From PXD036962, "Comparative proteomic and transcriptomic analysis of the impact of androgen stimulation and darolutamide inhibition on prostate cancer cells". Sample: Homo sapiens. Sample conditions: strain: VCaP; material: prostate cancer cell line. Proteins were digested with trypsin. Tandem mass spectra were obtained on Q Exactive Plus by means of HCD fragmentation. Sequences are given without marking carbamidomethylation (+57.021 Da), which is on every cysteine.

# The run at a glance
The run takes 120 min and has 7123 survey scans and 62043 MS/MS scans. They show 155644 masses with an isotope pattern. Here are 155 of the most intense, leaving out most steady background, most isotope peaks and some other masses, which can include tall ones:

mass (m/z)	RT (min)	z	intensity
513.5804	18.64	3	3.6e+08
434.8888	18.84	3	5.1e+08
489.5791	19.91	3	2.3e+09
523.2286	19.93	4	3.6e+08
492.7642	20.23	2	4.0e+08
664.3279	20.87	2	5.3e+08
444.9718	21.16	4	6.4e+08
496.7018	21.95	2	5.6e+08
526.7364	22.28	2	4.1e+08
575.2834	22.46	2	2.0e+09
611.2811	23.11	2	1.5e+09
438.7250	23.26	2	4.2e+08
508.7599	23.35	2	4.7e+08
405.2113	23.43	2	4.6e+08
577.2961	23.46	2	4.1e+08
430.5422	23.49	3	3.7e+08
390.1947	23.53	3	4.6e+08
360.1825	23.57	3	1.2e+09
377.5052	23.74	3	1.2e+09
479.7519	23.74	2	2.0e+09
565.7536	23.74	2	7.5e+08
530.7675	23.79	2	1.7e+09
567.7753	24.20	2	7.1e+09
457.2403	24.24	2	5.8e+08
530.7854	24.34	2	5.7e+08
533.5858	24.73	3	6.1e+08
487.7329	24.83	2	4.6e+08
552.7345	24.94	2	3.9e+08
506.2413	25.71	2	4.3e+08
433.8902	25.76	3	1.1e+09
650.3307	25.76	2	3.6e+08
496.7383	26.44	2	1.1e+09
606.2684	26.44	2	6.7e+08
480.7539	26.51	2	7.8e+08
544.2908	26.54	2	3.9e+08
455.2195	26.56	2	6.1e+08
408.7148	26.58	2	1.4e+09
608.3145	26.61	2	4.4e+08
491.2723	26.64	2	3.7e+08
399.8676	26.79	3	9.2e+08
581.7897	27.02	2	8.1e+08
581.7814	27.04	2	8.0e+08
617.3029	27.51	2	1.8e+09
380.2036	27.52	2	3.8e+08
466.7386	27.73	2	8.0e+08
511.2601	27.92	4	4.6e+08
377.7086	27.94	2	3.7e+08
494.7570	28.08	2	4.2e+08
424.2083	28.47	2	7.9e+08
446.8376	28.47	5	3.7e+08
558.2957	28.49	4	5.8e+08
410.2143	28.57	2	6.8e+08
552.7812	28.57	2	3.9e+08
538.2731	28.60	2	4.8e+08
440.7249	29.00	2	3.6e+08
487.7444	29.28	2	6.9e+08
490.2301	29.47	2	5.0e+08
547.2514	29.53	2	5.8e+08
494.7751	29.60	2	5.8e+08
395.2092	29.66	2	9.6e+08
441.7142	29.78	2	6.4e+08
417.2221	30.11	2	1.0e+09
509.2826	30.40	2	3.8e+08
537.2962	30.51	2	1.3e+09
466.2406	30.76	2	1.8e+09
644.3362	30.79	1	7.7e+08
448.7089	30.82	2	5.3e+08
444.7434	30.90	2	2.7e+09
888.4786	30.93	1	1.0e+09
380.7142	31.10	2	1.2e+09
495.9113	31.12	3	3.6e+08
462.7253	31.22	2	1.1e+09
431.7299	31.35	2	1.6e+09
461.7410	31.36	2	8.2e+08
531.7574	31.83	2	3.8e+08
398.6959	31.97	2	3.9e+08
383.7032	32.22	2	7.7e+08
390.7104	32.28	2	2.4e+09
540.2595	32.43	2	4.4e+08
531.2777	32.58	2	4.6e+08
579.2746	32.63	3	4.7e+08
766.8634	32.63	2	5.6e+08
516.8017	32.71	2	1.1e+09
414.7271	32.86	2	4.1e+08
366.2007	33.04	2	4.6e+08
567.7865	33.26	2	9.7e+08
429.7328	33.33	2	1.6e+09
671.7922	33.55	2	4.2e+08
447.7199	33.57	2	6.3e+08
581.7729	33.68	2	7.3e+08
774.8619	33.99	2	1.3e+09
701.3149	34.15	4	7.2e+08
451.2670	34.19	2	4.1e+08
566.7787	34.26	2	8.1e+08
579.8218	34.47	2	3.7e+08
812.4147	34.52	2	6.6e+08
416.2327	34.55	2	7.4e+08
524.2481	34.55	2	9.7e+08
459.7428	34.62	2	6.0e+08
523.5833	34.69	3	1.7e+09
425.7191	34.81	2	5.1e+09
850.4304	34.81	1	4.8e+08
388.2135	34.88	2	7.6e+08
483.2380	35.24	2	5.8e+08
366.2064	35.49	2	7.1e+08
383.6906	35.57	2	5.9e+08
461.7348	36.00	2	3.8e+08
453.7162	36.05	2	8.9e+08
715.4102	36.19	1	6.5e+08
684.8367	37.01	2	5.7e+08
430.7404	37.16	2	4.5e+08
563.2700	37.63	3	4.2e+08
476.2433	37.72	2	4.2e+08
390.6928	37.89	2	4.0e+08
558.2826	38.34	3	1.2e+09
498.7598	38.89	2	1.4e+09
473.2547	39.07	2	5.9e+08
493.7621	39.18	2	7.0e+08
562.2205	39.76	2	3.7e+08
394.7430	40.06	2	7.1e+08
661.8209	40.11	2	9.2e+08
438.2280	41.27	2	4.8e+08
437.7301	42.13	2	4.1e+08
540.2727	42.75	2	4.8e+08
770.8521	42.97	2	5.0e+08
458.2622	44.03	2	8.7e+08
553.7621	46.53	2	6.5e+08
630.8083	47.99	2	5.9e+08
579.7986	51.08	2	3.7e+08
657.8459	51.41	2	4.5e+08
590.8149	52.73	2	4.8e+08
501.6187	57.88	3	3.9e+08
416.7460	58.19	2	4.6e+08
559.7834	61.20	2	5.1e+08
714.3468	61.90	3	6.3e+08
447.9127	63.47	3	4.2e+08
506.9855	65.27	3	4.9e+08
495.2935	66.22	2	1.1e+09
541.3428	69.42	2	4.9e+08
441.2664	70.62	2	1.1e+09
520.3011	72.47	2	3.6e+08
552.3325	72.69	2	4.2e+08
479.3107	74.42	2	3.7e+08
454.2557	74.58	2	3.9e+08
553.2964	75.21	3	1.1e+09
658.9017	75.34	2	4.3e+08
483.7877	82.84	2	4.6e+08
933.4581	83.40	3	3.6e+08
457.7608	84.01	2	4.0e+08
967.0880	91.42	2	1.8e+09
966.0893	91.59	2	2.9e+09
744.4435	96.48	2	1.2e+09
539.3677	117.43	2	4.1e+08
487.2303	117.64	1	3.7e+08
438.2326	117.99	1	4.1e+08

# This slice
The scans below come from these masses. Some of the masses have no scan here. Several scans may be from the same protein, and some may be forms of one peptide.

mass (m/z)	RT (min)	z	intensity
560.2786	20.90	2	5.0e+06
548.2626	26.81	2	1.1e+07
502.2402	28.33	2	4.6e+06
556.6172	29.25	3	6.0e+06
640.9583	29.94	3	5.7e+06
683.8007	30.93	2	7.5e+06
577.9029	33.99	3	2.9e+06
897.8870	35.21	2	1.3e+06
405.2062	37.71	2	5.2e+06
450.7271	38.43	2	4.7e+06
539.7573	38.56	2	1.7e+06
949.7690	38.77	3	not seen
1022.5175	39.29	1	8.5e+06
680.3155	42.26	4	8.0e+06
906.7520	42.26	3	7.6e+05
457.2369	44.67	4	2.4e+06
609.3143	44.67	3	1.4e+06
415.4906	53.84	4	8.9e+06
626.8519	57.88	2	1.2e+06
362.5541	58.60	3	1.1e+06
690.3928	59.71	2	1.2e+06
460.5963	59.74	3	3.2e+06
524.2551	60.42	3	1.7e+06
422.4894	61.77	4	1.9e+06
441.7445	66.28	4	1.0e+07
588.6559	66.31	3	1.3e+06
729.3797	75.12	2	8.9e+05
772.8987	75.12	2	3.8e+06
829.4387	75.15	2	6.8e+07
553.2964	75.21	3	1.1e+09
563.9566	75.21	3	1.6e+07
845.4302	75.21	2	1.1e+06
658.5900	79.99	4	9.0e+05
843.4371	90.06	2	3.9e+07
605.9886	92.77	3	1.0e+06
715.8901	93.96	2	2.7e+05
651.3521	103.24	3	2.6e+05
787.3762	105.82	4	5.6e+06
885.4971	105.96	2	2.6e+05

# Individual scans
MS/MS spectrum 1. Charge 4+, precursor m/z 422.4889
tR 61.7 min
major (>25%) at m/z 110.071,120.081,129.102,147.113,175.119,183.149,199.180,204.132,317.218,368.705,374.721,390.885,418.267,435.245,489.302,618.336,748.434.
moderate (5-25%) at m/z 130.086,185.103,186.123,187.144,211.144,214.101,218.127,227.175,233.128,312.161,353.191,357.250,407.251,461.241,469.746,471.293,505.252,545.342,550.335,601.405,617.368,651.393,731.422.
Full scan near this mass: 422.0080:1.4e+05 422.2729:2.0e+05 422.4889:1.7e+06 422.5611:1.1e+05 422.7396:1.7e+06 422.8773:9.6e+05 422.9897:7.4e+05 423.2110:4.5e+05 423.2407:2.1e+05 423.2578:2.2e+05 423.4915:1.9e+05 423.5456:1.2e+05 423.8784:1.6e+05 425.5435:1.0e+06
Sequence: [Formyl]-RLHPYKDFIATLGK [90%]
Protein: Prostatic acid phosphatase (ACP3, P15309)
Interpreted peaks: 204.132 y2; 435.245 b3; 120.081 imm. F; 129.102 y1-H2O; 489.302 y5; 110.071 imm. H; 317.218 y3; 147.113 y1; 618.336 y11-NH3++; 418.267 y4; 407.251 a3; 130.086 y1-NH3; 469.746 b7++; 186.123 y2-H2O; 218.127 b3++; 471.293 y5-H2O; 185.103 b1

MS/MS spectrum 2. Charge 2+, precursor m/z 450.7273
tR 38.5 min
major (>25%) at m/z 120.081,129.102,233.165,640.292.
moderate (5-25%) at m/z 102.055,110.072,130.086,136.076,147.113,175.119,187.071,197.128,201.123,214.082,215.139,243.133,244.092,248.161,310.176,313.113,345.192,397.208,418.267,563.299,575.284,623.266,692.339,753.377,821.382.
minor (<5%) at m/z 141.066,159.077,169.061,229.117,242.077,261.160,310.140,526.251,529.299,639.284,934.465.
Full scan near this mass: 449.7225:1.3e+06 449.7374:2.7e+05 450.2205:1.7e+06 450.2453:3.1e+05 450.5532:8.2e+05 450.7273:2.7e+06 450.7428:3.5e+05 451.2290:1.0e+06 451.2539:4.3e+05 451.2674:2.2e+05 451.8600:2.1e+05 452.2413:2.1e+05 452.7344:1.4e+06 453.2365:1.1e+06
Sequence: FLNESYK [99%]
Protein: Prostatic acid phosphatase (ACP3, P15309)
Interpreted peaks: 120.081 imm. F; 233.165 a2; 129.102 y1-H2O; 640.292 y5; 147.113 y1; 102.055 imm. E; 753.377 y6; 130.086 y1-NH3; 397.208 y3; 136.076 imm. Y; 244.092 internal NE; 310.176 y2; 623.266 y5-NH3; 526.251 y4; 261.160 b2
Likely interfering peptide: VEGELEEMERK, charge 3, m/z 450.22; its peaks: 229.117 b2; 563.299 y4; 692.339 y5; 821.382 y6; 934.465 y7

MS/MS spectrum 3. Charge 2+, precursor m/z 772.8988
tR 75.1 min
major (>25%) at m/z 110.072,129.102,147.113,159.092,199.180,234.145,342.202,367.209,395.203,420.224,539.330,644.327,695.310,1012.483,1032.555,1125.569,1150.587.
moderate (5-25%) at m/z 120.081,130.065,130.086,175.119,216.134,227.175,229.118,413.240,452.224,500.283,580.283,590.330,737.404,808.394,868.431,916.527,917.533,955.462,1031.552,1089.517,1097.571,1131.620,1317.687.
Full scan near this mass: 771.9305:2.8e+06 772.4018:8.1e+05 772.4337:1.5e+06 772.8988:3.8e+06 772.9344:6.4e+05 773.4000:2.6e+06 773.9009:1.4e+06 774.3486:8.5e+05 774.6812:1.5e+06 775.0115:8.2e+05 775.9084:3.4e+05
Sequence: SGLHGQDLFGIWSK [99%]
Protein: Prostatic acid phosphatase (ACP3, P15309)
Interpreted peaks: 110.072 imm. H; 159.092 imm. W; 420.224 y3; 234.145 y2; 1012.483 b10; 644.327 y11++; 129.102 y1-H2O; 1150.587 y10; 147.113 y1; 1125.569 b11; 395.203 b4; 367.209 a4; 695.310 b7; 590.330 y5; 808.394 b8; 120.081 imm. F; 130.086 y1-NH3; 955.462 b9; 216.134 y2-H2O; 229.118 internal DL; 1097.571 a11; 452.224 b5; 737.404 y6; 580.283 b6

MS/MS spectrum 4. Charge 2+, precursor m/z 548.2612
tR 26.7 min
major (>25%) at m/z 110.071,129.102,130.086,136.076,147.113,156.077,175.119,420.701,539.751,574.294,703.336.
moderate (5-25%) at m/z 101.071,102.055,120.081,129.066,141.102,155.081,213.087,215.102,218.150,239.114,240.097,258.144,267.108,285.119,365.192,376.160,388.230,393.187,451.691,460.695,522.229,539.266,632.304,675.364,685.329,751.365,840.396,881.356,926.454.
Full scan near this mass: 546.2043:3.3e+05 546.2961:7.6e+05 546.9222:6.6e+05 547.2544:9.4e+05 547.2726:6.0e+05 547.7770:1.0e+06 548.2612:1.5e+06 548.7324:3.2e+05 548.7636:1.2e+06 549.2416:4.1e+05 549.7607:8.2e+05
Sequence: [Formyl]-INHEGEVNR [85%]
Protein: Histone-binding protein RBBP4 (RBBP4, Q09028) (or a close relative)
Interpreted peaks: 110.071 imm. H; 574.294 y5; 703.336 y6; 175.119 y1; 539.751 p-NH3++; 420.701 y7++; 267.108 internal HE; 393.187 b3; 840.396 y7; 365.192 a3; 102.055 imm. E; 522.229 b4; 388.230 y3; 685.329 y6-H2O; 376.160 b3-NH3; 239.114 internal HE-CO

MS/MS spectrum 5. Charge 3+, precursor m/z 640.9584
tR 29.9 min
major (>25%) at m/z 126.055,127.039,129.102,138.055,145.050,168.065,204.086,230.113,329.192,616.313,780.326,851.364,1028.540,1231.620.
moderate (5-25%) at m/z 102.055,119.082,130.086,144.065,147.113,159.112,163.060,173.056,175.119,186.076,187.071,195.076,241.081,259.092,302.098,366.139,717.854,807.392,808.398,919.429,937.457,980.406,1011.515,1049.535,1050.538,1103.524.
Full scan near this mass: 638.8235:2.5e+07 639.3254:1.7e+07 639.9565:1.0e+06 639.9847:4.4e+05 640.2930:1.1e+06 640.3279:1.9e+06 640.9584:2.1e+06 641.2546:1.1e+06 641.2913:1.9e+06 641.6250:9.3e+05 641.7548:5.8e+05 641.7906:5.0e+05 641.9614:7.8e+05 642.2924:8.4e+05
Sequence: no reliable match

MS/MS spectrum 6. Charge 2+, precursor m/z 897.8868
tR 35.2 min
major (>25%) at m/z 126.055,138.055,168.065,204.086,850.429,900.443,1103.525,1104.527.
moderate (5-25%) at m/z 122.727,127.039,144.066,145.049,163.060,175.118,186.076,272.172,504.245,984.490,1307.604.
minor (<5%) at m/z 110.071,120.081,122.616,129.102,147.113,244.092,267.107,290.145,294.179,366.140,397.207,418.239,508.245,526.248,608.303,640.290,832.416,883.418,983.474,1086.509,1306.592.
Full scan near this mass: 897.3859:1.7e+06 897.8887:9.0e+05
Sequence: FLN[Glycan:HexNAc2Hex3]ESYK picked at isotope +2 [90%]
Protein: Prostatic acid phosphatase (ACP3, P15309)
Interpreted peaks: 1104.527 Y1 13C; 204.086 ox HexNAc; 138.055 ox HexNAc fragment; 1103.525 Y1; 168.065 ox HexNAc-2H2O; 900.443 Y0; 186.076 ox HexNAc-H2O; 1307.604 Y2 13C; 144.066 ox HexNAc fragment; 504.245 b4; 366.140 ox HexHexNAc; 1306.592 Y2; 397.207 y3; 129.102 y1-H2O; 147.113 y1; 640.290 y5; 526.248 y4; 120.081 imm. F; 508.245 y4-H2O; 244.092 internal NE

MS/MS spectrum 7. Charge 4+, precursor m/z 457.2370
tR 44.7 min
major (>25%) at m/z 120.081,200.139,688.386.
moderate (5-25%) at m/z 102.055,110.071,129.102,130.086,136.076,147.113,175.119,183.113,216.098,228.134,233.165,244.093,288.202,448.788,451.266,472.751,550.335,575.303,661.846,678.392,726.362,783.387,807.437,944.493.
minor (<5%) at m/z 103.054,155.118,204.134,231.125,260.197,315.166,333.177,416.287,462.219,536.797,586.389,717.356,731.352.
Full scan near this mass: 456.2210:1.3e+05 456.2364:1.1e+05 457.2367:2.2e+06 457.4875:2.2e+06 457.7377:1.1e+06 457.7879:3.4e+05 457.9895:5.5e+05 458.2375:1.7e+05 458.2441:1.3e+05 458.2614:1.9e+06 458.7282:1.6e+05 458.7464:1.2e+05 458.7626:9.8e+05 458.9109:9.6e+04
Sequence: FLNESYKHEQVYIR [99%]
Protein: Prostatic acid phosphatase (ACP3, P15309)
Interpreted peaks: 120.081 imm. F; 200.139 internal LN-CO; 451.266 y3; 233.165 a2; 175.119 y1; 228.134 internal LN; 136.076 imm. Y; 944.493 y7; 807.437 y6; 661.846 y10++; 550.335 y4; 678.392 y5; 472.751 y7++; 110.071 imm. H; 288.202 y2; 783.387 y12++; 102.055 imm. E; 244.093 internal NE; 216.098 internal NE-CO; 726.362 y11++; 536.797 y8++; 717.356 y11-H2O++

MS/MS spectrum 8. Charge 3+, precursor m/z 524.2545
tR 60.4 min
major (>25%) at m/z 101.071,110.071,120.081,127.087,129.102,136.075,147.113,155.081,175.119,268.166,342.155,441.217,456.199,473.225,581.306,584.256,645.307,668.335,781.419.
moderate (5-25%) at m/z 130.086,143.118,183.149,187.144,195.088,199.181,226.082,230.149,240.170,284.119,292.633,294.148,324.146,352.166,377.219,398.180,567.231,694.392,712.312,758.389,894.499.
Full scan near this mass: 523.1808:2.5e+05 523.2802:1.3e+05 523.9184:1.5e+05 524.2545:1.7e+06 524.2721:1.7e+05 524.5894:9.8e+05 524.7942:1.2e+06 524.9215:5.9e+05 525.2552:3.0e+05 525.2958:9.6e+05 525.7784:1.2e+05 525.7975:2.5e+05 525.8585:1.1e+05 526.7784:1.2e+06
Sequence: HGFNQQTLGFFM[Oxidation]K [99%]
Protein: CAAX prenyl protease 1 homolog (ZMPSTE24, O75844)
Interpreted peaks: 120.081 imm. F; 110.071 imm. H; 129.102 y1-H2O; 456.199 b4; 645.307 y5; 342.155 b3; 584.256 b5; 147.113 y1; 101.071 imm. Q; 441.217 y3; 130.086 y1-NH3; 195.088 b2; 294.148 y2; 377.219 y3-CH4SO; 284.119 b5-NH3++; 694.392 y6-CH4SO; 292.633 b5++; 230.149 y2-CH4SO; 758.389 y6; 352.166 internal GFF; 324.146 b3-H2O; 712.312 b6; 398.180 b7-H2O++; 567.231 b5-NH3
Likely interfering peptide: GPILSFASTR, charge 2, m/z 524.79; its peaks: 155.081 b2; 175.119 y1; 268.166 b3; 581.306 y5; 668.335 y6; 781.419 y7; 894.499 y8

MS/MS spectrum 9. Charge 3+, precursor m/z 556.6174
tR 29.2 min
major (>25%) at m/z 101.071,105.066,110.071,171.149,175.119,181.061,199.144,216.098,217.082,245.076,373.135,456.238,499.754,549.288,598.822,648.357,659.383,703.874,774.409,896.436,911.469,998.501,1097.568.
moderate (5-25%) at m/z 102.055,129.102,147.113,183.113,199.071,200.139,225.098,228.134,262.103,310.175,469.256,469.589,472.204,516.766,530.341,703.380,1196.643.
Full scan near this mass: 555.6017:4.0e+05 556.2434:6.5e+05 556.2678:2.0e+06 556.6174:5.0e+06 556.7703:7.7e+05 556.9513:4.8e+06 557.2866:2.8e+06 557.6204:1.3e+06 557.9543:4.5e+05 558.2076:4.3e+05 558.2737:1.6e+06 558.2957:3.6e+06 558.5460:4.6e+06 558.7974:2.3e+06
Sequence: DEQVVVSHDENLKR [99%]
Protein: Lysophospholipase D GDPD1 (GDPD1, Q8N9F7)
Interpreted peaks: 217.082 a2; 499.754 y8++; 549.288 y9++; 998.501 y8; 598.822 y10++; 456.238 y7++; 245.076 b2; 774.409 y6; 175.119 y1; 101.071 imm. Q; 373.135 b3; 171.149 internal VV-CO; 648.357 y11++; 659.383 y5; 703.874 y12-NH3++; 199.144 internal VV; 110.071 imm. H; 911.469 y7; 1097.568 y9; 200.139 y3-NH3++; 102.055 imm. E; 225.098 internal SH; 228.134 internal QV; 530.341 y4; 703.380 y12-H2O++; 1196.643 y10; 472.204 b4

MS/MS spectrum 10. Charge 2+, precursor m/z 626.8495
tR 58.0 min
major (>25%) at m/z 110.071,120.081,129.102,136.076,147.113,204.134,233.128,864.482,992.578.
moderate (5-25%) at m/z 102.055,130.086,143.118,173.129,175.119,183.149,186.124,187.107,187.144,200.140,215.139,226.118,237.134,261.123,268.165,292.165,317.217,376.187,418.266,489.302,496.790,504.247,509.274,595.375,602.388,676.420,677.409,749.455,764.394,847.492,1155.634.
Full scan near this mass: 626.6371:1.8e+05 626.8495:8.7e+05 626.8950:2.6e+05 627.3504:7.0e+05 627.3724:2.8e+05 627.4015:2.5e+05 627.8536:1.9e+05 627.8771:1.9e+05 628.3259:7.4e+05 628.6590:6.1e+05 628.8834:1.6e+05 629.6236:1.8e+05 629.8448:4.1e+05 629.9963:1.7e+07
Against scan 1, this peptide measures about 434.24 Da lighter. The peaks in common include scan 1's y1, y2, y3, y4 and y5.
Sequence: PYKDFIATLGK [99%]
Protein: Prostatic acid phosphatase (ACP3, P15309)
Interpreted peaks: 129.102 y1-H2O; 233.128 a2; 136.076 imm. Y; 204.134 y2; 864.482 y8; 147.113 y1; 120.081 imm. F; 992.578 y9; 130.086 y1-NH3; 489.302 y5; 261.123 b2; 317.217 y3; 418.266 y4; 749.455 y7; 292.165 internal YK; 186.124 y2-H2O; 1155.634 y10; 496.790 y9++; 376.187 internal DFI; 602.388 y6; 764.394 b6; 215.139 internal TL; 187.144 internal TL-CO; 187.107 y2-NH3; 504.247 b4

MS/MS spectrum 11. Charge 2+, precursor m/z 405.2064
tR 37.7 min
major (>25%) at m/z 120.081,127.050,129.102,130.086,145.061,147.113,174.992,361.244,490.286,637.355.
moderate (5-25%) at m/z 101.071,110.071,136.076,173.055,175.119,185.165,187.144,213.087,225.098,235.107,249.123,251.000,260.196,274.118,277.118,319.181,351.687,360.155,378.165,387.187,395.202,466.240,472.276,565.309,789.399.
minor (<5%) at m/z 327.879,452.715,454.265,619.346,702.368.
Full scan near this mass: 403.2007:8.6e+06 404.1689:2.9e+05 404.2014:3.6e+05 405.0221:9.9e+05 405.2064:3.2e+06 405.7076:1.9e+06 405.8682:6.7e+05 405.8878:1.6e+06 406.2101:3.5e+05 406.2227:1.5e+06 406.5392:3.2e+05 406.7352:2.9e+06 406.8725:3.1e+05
Sequence: GDFETIK [99%]
Protein: Lymphokine-activated killer T-cell-originated protein kinase (PBK, Q96KB5)
Interpreted peaks: 120.081 imm. F; 147.113 y1; 637.355 y5; 490.286 y4; 129.102 y1-H2O; 361.244 y3; 145.061 a2; 130.086 y1-NH3; 173.055 b2; 378.165 internal FET; 277.118 internal FE; 260.196 y2; 472.276 y4-H2O; 360.155 internal FET-H2O; 249.123 internal FE-CO; 319.181 y5++; 619.346 y5-H2O
Likely interfering peptide: LVVDSHVQYR, charge 3, m/z 405.89; its peaks: 175.119 y1; 466.240 y3; 565.309 y4; 702.368 y5; 789.399 y6

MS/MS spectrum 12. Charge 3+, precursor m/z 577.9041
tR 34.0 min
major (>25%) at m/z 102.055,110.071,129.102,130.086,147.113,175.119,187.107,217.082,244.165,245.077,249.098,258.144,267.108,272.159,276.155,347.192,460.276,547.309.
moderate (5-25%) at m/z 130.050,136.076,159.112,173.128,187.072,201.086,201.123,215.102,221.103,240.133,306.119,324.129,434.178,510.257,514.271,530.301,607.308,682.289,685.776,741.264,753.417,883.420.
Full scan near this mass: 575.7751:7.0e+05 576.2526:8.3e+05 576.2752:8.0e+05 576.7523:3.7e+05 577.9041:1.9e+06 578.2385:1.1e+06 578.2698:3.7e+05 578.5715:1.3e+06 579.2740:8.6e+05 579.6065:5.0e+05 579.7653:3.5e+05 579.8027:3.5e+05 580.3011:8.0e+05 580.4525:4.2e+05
Sequence: unidentified

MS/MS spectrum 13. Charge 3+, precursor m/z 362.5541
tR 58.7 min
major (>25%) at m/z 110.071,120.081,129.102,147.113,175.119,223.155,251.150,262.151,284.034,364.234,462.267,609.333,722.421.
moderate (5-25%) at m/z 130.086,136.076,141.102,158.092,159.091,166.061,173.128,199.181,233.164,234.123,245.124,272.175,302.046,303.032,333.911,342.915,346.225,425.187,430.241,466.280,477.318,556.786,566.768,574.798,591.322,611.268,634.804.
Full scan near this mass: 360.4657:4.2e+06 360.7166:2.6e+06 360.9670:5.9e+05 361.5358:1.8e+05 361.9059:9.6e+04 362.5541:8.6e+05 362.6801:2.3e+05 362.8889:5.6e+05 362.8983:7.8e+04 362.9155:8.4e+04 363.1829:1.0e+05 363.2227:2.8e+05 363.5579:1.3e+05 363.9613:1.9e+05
Sequence: LIHIFTVSR [99%]
Protein: Transient receptor potential cation channel subfamily M member 8 (TRPM8, Q7Z2W7)
Interpreted peaks: 120.081 imm. F; 110.071 imm. H; 364.234 b3; 251.150 internal IH; 262.151 y2; 462.267 y4; 175.119 y1; 223.155 internal IH-CO; 722.421 y6; 609.333 y5; 245.124 y2-NH3; 199.181 a2; 430.241 y7++; 477.318 b4; 591.322 y5-H2O; 158.092 y1-NH3; 346.225 b3-H2O

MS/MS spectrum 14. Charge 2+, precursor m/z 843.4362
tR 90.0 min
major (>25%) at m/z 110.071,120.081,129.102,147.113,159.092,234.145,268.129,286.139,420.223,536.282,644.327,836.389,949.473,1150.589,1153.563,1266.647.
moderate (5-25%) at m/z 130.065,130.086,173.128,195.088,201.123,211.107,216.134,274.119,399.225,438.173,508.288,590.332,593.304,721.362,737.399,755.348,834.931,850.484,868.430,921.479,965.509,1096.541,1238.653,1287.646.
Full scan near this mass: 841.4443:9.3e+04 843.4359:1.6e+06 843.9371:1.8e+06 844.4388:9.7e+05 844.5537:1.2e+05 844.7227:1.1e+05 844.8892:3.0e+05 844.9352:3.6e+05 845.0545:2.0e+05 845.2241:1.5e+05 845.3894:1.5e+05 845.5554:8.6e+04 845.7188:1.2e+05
Compared with scan 3, the neutral mass is about 141.07 Da heavier. Shared peaks include that scan's y1, y2, y3, y5, y6, y10 and y11++. Moved by the same mass: that scan's b4 to 536.282 (b5 here), b5 to 593.304 (b6 here), b6 to 721.362 (b7 here), b7 to 836.389 (b8 here), b8 to 949.473 (b9 here).
Sequence: [Formyl]-LSGLHGQDLFGIWSK [85%]
Protein: Prostatic acid phosphatase (ACP3, P15309)
Interpreted peaks: 110.071 imm. H; 159.092 imm. W; 420.223 y3; 234.145 y2; 1153.563 b11; 836.389 b8; 120.081 imm. F; 129.102 y1-H2O; 268.129 b3-H2O; 286.139 b3; 536.282 b5; 147.113 y1; 949.473 b9; 1150.589 y10; 1266.647 b12; 644.327 y11++; 590.332 y5; 130.086 y1-NH3; 1096.541 b10; 216.134 y2-H2O; 721.362 b7; 1238.653 a12; 1287.646 y11; 593.304 b6; 737.399 y6; 850.484 y7; 508.288 a5; 211.107 b2-H2O; 195.088 internal HG; 438.173 internal HGQD; 399.225 b4; 201.123 a2; 965.509 y8; 274.119 internal WS; 921.479 a9

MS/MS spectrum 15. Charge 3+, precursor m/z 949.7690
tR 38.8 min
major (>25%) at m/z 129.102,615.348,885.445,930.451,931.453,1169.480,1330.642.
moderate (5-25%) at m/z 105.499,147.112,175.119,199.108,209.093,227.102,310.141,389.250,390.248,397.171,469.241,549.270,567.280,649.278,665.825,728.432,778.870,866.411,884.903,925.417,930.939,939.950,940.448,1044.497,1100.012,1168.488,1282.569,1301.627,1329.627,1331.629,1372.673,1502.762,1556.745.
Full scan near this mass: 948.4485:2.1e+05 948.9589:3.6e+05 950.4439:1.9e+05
Sequence: EPTSSEQGGLEGSGSAAGEGKPALSEEER picked at isotope +1 [85%]; EPTSSEQ[Deamidated]GGLEGSGSAAGEGKPALSEEER [5%]
Protein: UBX domain-containing protein 1 (UBXN1, Q04323)
Interpreted peaks, taking the likeliest candidate: 931.453 y8 13C; 930.451 y8; 1044.497 y22++; 227.102 b2; 866.411 y18++; 175.119 y1; 397.171 b4-H2O; 1301.627 y12; 310.141 b3-H2O; 930.939 y19++; 1372.673 y13; 199.108 a2; 209.093 b2-H2O; 1100.012 y23-NH3++; 649.278 y5

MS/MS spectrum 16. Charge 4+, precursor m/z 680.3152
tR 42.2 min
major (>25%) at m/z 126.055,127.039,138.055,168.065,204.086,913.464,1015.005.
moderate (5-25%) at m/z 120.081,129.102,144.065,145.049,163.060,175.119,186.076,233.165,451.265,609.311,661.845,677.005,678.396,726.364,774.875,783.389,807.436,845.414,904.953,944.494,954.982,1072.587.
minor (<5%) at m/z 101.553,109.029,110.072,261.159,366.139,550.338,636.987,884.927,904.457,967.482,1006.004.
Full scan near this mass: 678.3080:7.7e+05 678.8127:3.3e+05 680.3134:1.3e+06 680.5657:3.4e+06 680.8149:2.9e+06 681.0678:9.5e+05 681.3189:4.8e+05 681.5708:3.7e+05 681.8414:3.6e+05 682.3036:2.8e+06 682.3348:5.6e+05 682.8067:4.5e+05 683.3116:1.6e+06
Sequence: FLN[Glycan:HexNAc2Hex3]ESYKHEQVYIR [90%]
Protein: Prostatic acid phosphatase (ACP3, P15309)
Interpreted peaks: 138.055 ox HexNAc fragment; 913.464 Y0++; 204.086 ox HexNAc; 1015.005 Y1++; 168.065 ox HexNAc-2H2O; 186.076 ox HexNAc-H2O; 944.494 y7; 120.081 imm. F; 233.165 a2; 677.005 Y1+++; 783.389 y12++; 144.065 ox HexNAc fragment; 175.119 y1; 807.436 y6; 774.875 y12-NH3++; 678.396 y5; 1072.587 y8; 451.265 y3; 661.845 y10++; 609.311 Y0+++; 726.364 y11++; 110.072 imm. H; 261.159 b2; 366.139 ox HexHexNAc; 550.338 y4

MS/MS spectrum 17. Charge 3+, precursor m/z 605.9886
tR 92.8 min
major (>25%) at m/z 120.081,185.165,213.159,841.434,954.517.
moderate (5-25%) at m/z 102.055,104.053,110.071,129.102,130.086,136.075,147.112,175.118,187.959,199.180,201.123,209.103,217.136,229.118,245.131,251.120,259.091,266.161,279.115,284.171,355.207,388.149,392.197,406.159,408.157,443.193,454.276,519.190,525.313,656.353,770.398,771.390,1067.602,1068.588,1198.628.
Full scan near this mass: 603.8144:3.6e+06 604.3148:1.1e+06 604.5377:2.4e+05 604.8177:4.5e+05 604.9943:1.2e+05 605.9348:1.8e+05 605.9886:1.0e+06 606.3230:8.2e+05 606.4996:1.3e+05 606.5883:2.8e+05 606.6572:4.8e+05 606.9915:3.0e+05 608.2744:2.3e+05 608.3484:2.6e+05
Sequence: LVEEFMLLANMAVAHK [99%]
Protein: DIS3-like exonuclease 2 (DIS3L2, Q8IYB7)
Interpreted peaks: 185.165 a2; 841.434 y8; 120.081 imm. F; 213.159 b2; 954.517 y9; 355.207 y3; 770.398 y7; 259.091 internal EE; 284.171 y2; 406.159 internal EEF; 525.313 y5; 388.149 internal EEF-H2O; 110.071 imm. H; 1067.602 y10; 279.115 internal FM; 104.053 imm. M; 656.353 y6; 201.123 internal VE-CO; 209.103 internal AH; 129.102 y1-H2O; 454.276 y4; 147.112 y1; 266.161 y2-H2O; 229.118 internal VE; 245.131 internal ML; 217.136 internal ML-CO; 130.086 y1-NH3; 251.120 internal FM-CO; 392.197 internal FML; 408.157 internal EFM; 102.055 imm. E

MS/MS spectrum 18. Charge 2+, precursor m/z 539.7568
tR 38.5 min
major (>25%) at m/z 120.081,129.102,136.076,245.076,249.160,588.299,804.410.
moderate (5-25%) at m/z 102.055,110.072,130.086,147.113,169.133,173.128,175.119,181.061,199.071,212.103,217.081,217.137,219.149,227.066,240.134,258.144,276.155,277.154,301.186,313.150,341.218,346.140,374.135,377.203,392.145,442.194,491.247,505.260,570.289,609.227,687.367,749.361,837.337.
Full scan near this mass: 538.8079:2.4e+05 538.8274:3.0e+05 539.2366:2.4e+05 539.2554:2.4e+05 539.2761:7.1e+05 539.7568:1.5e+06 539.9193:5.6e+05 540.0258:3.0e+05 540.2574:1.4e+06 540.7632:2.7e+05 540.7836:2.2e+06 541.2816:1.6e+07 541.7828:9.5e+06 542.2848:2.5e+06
Sequence: EDFVPNTEK [99%]
Protein: Small integral membrane protein 26 (SMIM26, A0A096LP01)
Interpreted peaks: 588.299 y5; 120.081 imm. F; 129.102 y1-H2O; 245.076 b2; 102.055 a1; 147.113 y1; 212.103 internal PN; 227.066 b2-H2O; 377.203 y3; 130.086 y1-NH3; 442.194 internal PNTE; 491.247 y4; 313.150 internal PNT; 687.367 y6; 570.289 y5-H2O; 258.144 y2-H2O; 374.135 b3-H2O; 217.081 a2; 392.145 b3; 276.155 y2

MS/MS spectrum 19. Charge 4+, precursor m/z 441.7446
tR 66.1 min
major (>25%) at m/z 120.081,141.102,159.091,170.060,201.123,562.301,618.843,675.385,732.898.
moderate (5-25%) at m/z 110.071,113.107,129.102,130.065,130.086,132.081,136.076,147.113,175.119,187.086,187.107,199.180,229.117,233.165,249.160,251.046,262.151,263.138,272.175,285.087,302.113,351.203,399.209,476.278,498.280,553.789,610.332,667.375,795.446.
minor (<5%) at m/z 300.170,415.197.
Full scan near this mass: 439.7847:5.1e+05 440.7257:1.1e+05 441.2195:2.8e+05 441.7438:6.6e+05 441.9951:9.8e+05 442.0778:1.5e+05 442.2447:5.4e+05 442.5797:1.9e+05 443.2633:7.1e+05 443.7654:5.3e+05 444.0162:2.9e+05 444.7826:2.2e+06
Sequence: IWDILGDRPSLVHSR [99%]
Protein: Periodic tryptophan protein 1 homolog (PWP1, Q13610)
Interpreted peaks: 618.843 y11++; 201.123 internal SL; 562.301 y10++; 159.091 imm. W; 732.898 y13++; 675.385 y12++; 476.278 y8++; 175.119 y1; 795.446 y7; 110.071 imm. H; 302.113 internal WD; 272.175 a2; 229.117 internal DI; 399.209 y3; 610.332 y11-NH3++; 262.151 y2; 498.280 y4; 553.789 y10-NH3++; 415.197 b3; 300.170 b2

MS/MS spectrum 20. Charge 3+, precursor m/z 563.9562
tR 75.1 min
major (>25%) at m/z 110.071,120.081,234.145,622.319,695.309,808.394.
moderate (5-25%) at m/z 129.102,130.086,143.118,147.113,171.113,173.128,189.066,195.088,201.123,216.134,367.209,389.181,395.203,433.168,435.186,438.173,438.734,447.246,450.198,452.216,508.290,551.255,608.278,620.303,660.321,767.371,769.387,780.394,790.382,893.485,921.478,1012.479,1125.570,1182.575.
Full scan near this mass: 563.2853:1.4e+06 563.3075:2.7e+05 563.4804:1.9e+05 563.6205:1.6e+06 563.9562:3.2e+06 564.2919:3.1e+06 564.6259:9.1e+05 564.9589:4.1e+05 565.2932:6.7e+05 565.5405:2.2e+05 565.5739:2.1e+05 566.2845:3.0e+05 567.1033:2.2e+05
Sequence: LSGLHGQDLFGIW[Dioxidation]SK [90%]
Protein: Prostatic acid phosphatase (ACP3, P15309)
Interpreted peaks: 120.081 imm. F; 808.394 b8; 110.071 imm. H; 234.145 y2; 622.319 y5; 129.102 y1-H2O; 438.173 internal HGQD; 769.387 y6; 173.128 a2; 452.216 y3; 921.478 b9; 201.123 b2; 143.118 internal GL-CO; 147.113 y1; 435.186 y3-NH3; 395.203 internal SGLH; 508.290 b5; 790.382 b8-H2O; 130.086 y1-NH3; 171.113 internal GL; 1125.570 b11; 1182.575 y10; 389.181 internal GIW[Dioxidation]; 660.321 y11++; 216.134 y2-H2O; 195.088 internal HG; 893.485 a9; 780.394 a8

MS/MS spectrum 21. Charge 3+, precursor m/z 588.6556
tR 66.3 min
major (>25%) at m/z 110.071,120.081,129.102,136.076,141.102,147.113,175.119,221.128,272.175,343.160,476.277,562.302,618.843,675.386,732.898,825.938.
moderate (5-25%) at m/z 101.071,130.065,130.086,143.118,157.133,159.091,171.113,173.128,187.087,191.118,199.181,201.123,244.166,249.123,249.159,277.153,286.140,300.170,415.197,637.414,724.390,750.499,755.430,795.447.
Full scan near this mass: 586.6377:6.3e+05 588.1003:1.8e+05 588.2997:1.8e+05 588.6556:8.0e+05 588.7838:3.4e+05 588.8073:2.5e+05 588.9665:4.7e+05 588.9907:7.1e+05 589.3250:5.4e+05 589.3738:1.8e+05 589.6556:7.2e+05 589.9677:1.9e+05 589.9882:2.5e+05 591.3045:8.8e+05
Same neutral mass as scan 19, at another charge and at about the same time. Shared peaks include scan 19's b3, y1, y7, y8++, y10++, y11++, y12++ and y13++.
Sequence: IWDILGDRPSLVHSR [99%]
Protein: Periodic tryptophan protein 1 homolog (PWP1, Q13610)
Interpreted peaks: 732.898 y13++; 675.386 y12++; 110.071 imm. H; 825.938 y14++; 618.843 y11++; 175.119 y1; 272.175 a2; 476.277 y8++; 562.302 y10++; 201.123 internal SL; 415.197 b3; 159.091 imm. W; 286.140 internal LGD; 173.128 internal SL-CO; 795.447 y7; 300.170 b2; 724.390 y13-NH3++; 143.118 internal LG-CO; 171.113 internal LG

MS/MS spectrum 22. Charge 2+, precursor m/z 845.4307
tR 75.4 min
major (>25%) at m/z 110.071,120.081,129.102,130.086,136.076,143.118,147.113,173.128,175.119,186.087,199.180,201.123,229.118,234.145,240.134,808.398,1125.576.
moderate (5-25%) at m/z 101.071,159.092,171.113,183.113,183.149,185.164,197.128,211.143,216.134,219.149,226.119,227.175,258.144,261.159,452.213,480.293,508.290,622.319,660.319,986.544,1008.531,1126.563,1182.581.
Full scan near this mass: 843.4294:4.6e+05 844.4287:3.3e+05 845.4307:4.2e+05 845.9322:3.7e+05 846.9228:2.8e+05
Same neutral mass as scan 20, at another charge and at about the same time. Shared peaks include scan 20's b8, b11, y1, y2, y3, y5, y10 and y11++.
Sequence: LSGLHGQDLFGIW[Dioxidation]SK [90%]
Protein: Prostatic acid phosphatase (ACP3, P15309)
Interpreted peaks: 110.071 imm. H; 120.081 imm. F; 129.102 y1-H2O; 234.145 y2; 201.123 b2; 147.113 y1; 173.128 a2; 1125.576 b11; 808.398 b8; 186.087 internal GQ; 130.086 y1-NH3; 229.118 internal DL; 143.118 internal GL-CO; 240.134 b3-H2O; 508.290 b5; 258.144 b3; 660.319 y11++; 480.293 a5; 452.213 y3; 159.092 imm. W; 101.071 imm. Q; 1182.581 y10; 171.113 internal GL; 622.319 y5; 183.113 b2-H2O; 261.159 internal LF; 216.134 y2-H2O

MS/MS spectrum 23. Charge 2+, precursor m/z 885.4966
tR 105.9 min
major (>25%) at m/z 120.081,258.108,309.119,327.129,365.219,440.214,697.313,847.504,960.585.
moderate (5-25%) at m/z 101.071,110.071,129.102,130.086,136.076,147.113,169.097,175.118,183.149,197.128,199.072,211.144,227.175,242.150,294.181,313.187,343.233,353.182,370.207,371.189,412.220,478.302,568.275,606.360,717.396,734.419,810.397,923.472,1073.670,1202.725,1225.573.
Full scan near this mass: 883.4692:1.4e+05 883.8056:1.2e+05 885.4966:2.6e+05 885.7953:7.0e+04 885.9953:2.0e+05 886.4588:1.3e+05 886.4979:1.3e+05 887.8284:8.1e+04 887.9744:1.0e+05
Sequence: [Gln->pyro-Glu]-QSQLQELILQQIAFK [99%]
Protein: Transcription factor Dp-1 (TFDP1, Q14186)
Interpreted peaks: 327.129 b3; 697.313 b6; 309.119 b3-H2O; 847.504 y7; 440.214 b4; 365.219 y3; 258.108 internal QE; 120.081 imm. F; 960.585 y8; 147.113 y1; 129.102 y1-H2O; 294.181 y2; 242.150 internal QL; 568.275 b5; 101.071 imm. Q; 1073.670 y9; 412.220 a4; 734.419 y6; 371.189 internal LQE; 478.302 y4; 810.397 b7; 606.360 y5; 370.207 internal QLQ; 717.396 y6-NH3; 130.086 y1-NH3; 199.072 b2; 353.182 internal LQE-H2O; 227.175 internal LI; 313.187 internal QIA

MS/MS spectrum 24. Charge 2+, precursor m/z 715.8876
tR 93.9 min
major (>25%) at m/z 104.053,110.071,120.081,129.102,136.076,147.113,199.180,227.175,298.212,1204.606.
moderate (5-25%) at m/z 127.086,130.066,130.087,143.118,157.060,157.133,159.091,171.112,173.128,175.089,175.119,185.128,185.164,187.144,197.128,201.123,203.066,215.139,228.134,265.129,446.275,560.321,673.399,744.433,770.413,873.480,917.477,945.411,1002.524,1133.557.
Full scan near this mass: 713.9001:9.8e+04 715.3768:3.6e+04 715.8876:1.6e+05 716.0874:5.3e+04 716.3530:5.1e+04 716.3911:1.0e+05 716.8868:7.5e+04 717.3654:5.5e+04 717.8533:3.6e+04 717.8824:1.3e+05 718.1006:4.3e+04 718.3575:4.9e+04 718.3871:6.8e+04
Sequence: ILAMEEALNWIK [99%]
Protein: E3 ubiquitin-protein ligase TTC3 (TTC3, P53804)
Interpreted peaks: 199.180 a2; 227.175 b2; 1204.606 y10; 104.053 imm. M; 298.212 b3; 129.102 y1-H2O; 147.113 y1; 873.480 y7; 1002.524 y8; 446.275 y3; 560.321 y4; 130.087 y1-NH3; 1133.557 y9; 159.091 imm. W; 157.133 internal LA-CO; 185.128 internal LA; 673.399 y5; 744.433 y6; 228.134 internal LN

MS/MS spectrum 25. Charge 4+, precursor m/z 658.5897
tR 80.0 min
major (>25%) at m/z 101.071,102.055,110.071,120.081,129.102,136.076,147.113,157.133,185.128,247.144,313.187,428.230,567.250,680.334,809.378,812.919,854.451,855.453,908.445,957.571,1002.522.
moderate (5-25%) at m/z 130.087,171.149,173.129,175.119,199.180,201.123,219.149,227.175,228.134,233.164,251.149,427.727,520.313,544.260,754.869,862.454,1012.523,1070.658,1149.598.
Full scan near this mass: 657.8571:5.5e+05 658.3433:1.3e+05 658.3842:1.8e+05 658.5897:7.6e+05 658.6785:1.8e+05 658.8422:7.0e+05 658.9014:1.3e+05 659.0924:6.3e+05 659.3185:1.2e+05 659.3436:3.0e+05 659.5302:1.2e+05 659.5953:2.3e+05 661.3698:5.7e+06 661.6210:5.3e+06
Sequence: HLNSDLEVVVQTFHGGLLQHMEK [90%]
Protein: BAR/IMD domain-containing adapter protein 2-like 2 (BAIAP2L2, Q6UXY1)
Interpreted peaks: 120.081 imm. F; 809.378 b7; 567.250 b5; 110.071 imm. H; 101.071 imm. Q; 129.102 y1-H2O; 147.113 y1; 680.334 b6; 812.919 y14++; 102.055 imm. E; 908.445 b8; 754.869 y13-NH3++; 199.180 internal LL-CO; 1012.523 y9; 130.087 y1-NH3; 862.454 y15++; 228.134 internal LN; 251.149 b2; 544.260 y4; 1149.598 y10; 227.175 internal LL

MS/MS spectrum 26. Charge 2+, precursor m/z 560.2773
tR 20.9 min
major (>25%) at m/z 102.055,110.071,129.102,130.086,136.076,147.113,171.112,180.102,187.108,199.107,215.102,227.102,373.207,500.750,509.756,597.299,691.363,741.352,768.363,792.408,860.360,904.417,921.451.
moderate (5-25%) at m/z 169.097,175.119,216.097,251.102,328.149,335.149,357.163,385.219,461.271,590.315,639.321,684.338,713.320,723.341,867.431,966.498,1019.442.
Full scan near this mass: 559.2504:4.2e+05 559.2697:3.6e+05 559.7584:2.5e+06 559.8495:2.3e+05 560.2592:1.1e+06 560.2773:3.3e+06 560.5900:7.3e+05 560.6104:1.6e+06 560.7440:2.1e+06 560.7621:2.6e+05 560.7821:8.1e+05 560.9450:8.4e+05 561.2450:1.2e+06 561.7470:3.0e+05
Sequence: TPETTESQVK [90%]
Protein: TATA element modulatory factor (TMF1, P82094)
Interpreted peaks: 129.102 y1-H2O; 792.408 y7; 199.107 b2; 147.113 y1; 509.756 y9++; 921.451 y8; 171.112 a2; 130.086 y1-NH3; 904.417 y8-NH3; 102.055 imm. E; 691.363 y6; 500.750 y9-H2O++; 461.271 y4; 328.149 b3; 590.315 y5

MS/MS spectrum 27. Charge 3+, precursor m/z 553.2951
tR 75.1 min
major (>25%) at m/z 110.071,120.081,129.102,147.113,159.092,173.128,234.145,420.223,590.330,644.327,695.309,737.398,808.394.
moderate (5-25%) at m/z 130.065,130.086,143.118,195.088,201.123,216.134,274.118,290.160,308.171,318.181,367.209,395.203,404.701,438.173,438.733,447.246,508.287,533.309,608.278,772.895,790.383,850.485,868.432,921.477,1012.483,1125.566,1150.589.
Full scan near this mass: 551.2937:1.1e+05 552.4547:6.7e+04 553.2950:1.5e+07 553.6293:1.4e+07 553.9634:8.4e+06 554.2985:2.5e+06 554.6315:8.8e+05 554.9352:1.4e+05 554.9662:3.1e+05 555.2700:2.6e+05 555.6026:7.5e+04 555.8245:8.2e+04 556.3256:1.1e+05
Relative to scan 14, the neutral mass is about 27.99 Da lighter. Shared peaks include that scan's y1, y2, y3, y5, y6, y7, y10 and y11++. Moved by the same mass: that scan's b5 to 508.287, b8 to 808.394, b9 to 921.477, b11 to 1125.566.
Sequence: LSGLHGQDLFGIWSK [99%]
Protein: Prostatic acid phosphatase (ACP3, P15309)
Interpreted peaks: 120.081 imm. F; 420.223 y3; 159.092 imm. W; 808.394 b8; 590.330 y5; 234.145 y2; 110.071 imm. H; 737.398 y6; 173.128 a2; 147.113 y1; 129.102 y1-H2O; 644.327 y11++; 1150.589 y10; 438.173 internal HGQD; 201.123 b2; 921.477 b9; 772.895 y14++; 395.203 internal SGLH; 1125.566 b11; 130.086 y1-NH3; 216.134 y2-H2O; 533.309 y4; 790.383 b8-H2O; 308.171 internal GLH; 508.287 b5; 274.118 internal WS; 404.701 b8++; 318.181 internal LFG; 850.485 y7; 195.088 internal HG

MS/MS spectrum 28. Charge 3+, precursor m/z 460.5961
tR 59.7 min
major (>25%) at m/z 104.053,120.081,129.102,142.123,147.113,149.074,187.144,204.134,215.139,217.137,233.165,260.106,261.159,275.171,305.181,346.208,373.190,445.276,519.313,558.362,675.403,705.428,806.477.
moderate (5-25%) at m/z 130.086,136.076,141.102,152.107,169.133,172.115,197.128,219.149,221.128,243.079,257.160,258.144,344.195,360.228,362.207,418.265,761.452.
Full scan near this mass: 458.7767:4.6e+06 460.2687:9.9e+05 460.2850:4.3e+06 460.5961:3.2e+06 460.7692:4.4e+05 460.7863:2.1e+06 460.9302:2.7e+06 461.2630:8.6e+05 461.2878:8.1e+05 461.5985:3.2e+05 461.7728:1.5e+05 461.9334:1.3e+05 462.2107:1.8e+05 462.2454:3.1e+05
Sequence: GGMQIFVKTLTGK [90%]
Protein: Polyubiquitin-C (UBC, P0CG48) (or a close relative)
Interpreted peaks: 120.081 imm. F; 104.053 imm. M; 129.102 y1-H2O; 305.181 y3; 519.313 y5; 147.113 y1; 204.134 y2; 373.190 internal MQI; 418.265 y4; 130.086 y1-NH3; 360.228 internal IFV

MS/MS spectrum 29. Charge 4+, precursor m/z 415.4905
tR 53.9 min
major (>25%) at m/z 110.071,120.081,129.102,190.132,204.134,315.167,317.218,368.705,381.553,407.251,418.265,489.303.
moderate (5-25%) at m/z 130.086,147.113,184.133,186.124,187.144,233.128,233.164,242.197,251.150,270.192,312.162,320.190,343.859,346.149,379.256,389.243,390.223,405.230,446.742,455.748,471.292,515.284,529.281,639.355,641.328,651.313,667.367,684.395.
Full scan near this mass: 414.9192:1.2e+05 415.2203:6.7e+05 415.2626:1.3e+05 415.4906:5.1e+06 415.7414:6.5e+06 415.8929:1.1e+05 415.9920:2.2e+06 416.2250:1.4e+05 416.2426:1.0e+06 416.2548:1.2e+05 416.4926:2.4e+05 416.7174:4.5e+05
Relative to scan 1, the neutral mass is about 27.99 Da lighter. The peaks in common include that scan's y1, y2, y3, y4 and y5. Shifted by that mass, divided by the ion's charge: scan 1's b3 to 407.251, b7++ to 455.748.
Sequence: RLHPYKDFIATLGK [99%]
Protein: Prostatic acid phosphatase (ACP3, P15309)
Interpreted peaks: 407.251 b3; 204.134 y2; 129.102 y1-H2O; 489.303 y5; 110.071 imm. H; 120.081 imm. F; 317.218 y3; 418.265 y4; 147.113 y1; 270.192 b2; 379.256 a3; 186.124 y2-H2O; 471.292 y5-H2O; 389.243 b3-H2O; 455.748 b7++; 130.086 y1-NH3; 667.367 b5; 651.313 internal PYKDF; 446.742 b7-H2O++; 251.150 internal LH; 390.223 b3-NH3; 529.281 b8++; 242.197 a2

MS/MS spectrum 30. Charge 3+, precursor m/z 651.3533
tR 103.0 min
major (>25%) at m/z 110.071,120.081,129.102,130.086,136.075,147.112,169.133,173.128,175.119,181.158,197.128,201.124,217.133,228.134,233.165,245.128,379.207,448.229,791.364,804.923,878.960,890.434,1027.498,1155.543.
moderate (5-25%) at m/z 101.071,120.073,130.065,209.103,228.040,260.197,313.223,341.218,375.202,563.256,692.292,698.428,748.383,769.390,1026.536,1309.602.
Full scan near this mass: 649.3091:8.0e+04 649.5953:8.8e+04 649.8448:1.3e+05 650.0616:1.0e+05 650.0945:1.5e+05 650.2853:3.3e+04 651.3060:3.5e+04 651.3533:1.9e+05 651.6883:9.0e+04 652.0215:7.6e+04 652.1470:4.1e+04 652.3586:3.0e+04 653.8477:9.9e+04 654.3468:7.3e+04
Sequence: VPFLGGLIQHVVEDSWR [99%]
Protein: F-box only protein 38 (FBXO38, Q6PIJ6)
Interpreted peaks: 120.081 imm. F; 110.071 imm. H; 217.133 internal PF-CO; 890.434 y7; 1027.498 y8; 791.364 y6; 804.923 y14++; 169.133 a2; 245.128 internal PF; 197.128 b2; 448.229 y3; 1155.543 y9; 175.119 y1; 228.134 internal LGG; 379.207 internal IQH; 692.292 y5; 748.383 y13++; 375.202 internal FLGG; 563.256 y4; 341.218 internal LGGL; 101.071 imm. Q

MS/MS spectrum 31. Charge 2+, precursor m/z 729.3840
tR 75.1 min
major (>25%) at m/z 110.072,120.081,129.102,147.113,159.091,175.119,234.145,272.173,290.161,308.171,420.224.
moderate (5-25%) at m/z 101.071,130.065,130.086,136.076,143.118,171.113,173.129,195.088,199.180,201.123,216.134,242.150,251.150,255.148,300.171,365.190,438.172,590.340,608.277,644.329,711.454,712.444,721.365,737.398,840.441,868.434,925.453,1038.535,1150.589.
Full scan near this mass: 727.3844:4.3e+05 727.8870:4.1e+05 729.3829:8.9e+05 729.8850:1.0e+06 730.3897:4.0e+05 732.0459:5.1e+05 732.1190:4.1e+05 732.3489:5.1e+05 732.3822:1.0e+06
Against scan 3, the neutral mass is about 87.03 Da lighter. The two peak together, so the shorter may have broken off the longer in the ion source. The peaks in common include that scan's y1, y2, y3, y6, y10 and y11++. Moved by the same mass: that scan's b4 to 308.171 (b3 here), b5 to 365.190 (b4 here), b7 to 608.277 (b6 here), b8 to 721.365 (b7 here), b9 to 868.434 (b8 here).
Sequence: GLHGQDLFGIWSK [99%]
Protein: Prostatic acid phosphatase (ACP3, P15309)
Interpreted peaks: 110.072 imm. H; 159.091 imm. W; 129.102 y1-H2O; 234.145 y2; 420.224 y3; 120.081 imm. F; 147.113 y1; 290.161 b3-H2O; 308.171 b3; 130.086 y1-NH3; 1150.589 y10; 644.329 y11++; 1038.535 b10; 925.453 b9; 868.434 b8; 101.071 imm. Q; 143.118 a2; 195.088 internal HG; 251.150 internal LH; 216.134 y2-H2O; 608.277 b6; 721.365 b7; 300.171 internal IW; 737.398 y6; 365.190 b4; 840.441 a8; 171.113 b2; 438.172 internal HGQD

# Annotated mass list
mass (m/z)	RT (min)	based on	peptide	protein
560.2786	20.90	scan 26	TPETTESQVK	TMF1
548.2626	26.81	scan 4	[Formyl]-INHEGEVNR	RBBP4 (or a close relative)
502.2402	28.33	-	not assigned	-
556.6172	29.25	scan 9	DEQVVVSHDENLKR	GDPD1
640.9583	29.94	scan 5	not assigned	-
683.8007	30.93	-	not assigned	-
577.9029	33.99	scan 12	not assigned	-
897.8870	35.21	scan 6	FLN[Glycan:HexNAc2Hex3]ESYK picked at isotope +2	ACP3
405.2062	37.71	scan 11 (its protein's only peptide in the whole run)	GDFETIK	PBK (rests on one peptide)
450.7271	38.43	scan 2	FLNESYK	ACP3
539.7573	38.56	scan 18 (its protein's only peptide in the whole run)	EDFVPNTEK	SMIM26 (rests on one peptide)
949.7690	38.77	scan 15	EPTSSEQGGLEGSGSAAGEGKPALSEEER picked at isotope +1	UBXN1
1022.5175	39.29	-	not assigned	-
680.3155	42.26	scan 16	FLN[Glycan:HexNAc2Hex3]ESYKHEQVYIR	ACP3
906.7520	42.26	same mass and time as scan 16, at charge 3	FLN[Glycan:HexNAc2Hex3]ESYKHEQVYIR	ACP3
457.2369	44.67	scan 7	FLNESYKHEQVYIR	ACP3
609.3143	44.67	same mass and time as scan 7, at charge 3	FLNESYKHEQVYIR	ACP3
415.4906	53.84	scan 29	RLHPYKDFIATLGK	ACP3
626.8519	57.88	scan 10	PYKDFIATLGK	ACP3
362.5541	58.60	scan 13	LIHIFTVSR	TRPM8
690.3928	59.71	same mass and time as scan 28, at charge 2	GGMQIFVKTLTGK	UBC (or a close relative)
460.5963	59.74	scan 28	GGMQIFVKTLTGK	UBC (or a close relative)
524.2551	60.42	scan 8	HGFNQQTLGFFM[Oxidation]K	ZMPSTE24
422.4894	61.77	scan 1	[Formyl]-RLHPYKDFIATLGK	ACP3
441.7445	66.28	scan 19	IWDILGDRPSLVHSR	PWP1
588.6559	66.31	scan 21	IWDILGDRPSLVHSR	PWP1
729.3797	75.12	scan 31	GLHGQDLFGIWSK	ACP3
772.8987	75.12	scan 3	SGLHGQDLFGIWSK	ACP3
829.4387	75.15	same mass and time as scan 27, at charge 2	LSGLHGQDLFGIWSK	ACP3
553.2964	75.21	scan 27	LSGLHGQDLFGIWSK	ACP3
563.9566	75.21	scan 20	LSGLHGQDLFGIW[Dioxidation]SK	ACP3
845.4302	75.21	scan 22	LSGLHGQDLFGIW[Dioxidation]SK	ACP3
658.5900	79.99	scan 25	HLNSDLEVVVQTFHGGLLQHMEK	BAIAP2L2
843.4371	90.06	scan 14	[Formyl]-LSGLHGQDLFGIWSK	ACP3
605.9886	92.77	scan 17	LVEEFMLLANMAVAHK	DIS3L2
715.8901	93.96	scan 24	ILAMEEALNWIK	TTC3
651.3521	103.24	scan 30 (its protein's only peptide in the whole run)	VPFLGGLIQHVVEDSWR	FBXO38 (rests on one peptide)
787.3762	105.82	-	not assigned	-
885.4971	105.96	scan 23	[Gln->pyro-Glu]-QSQLQELILQQIAFK	TFDP1

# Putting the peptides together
- Scans 1, 2, 3, 6, 7, 10, 14, 16, 20, 22, 27, 29 and 31: 7 peptides of Prostatic acid phosphatase (ACP3, P15309). These scans cover residues 92-105 and 180-208 of its 386 residues.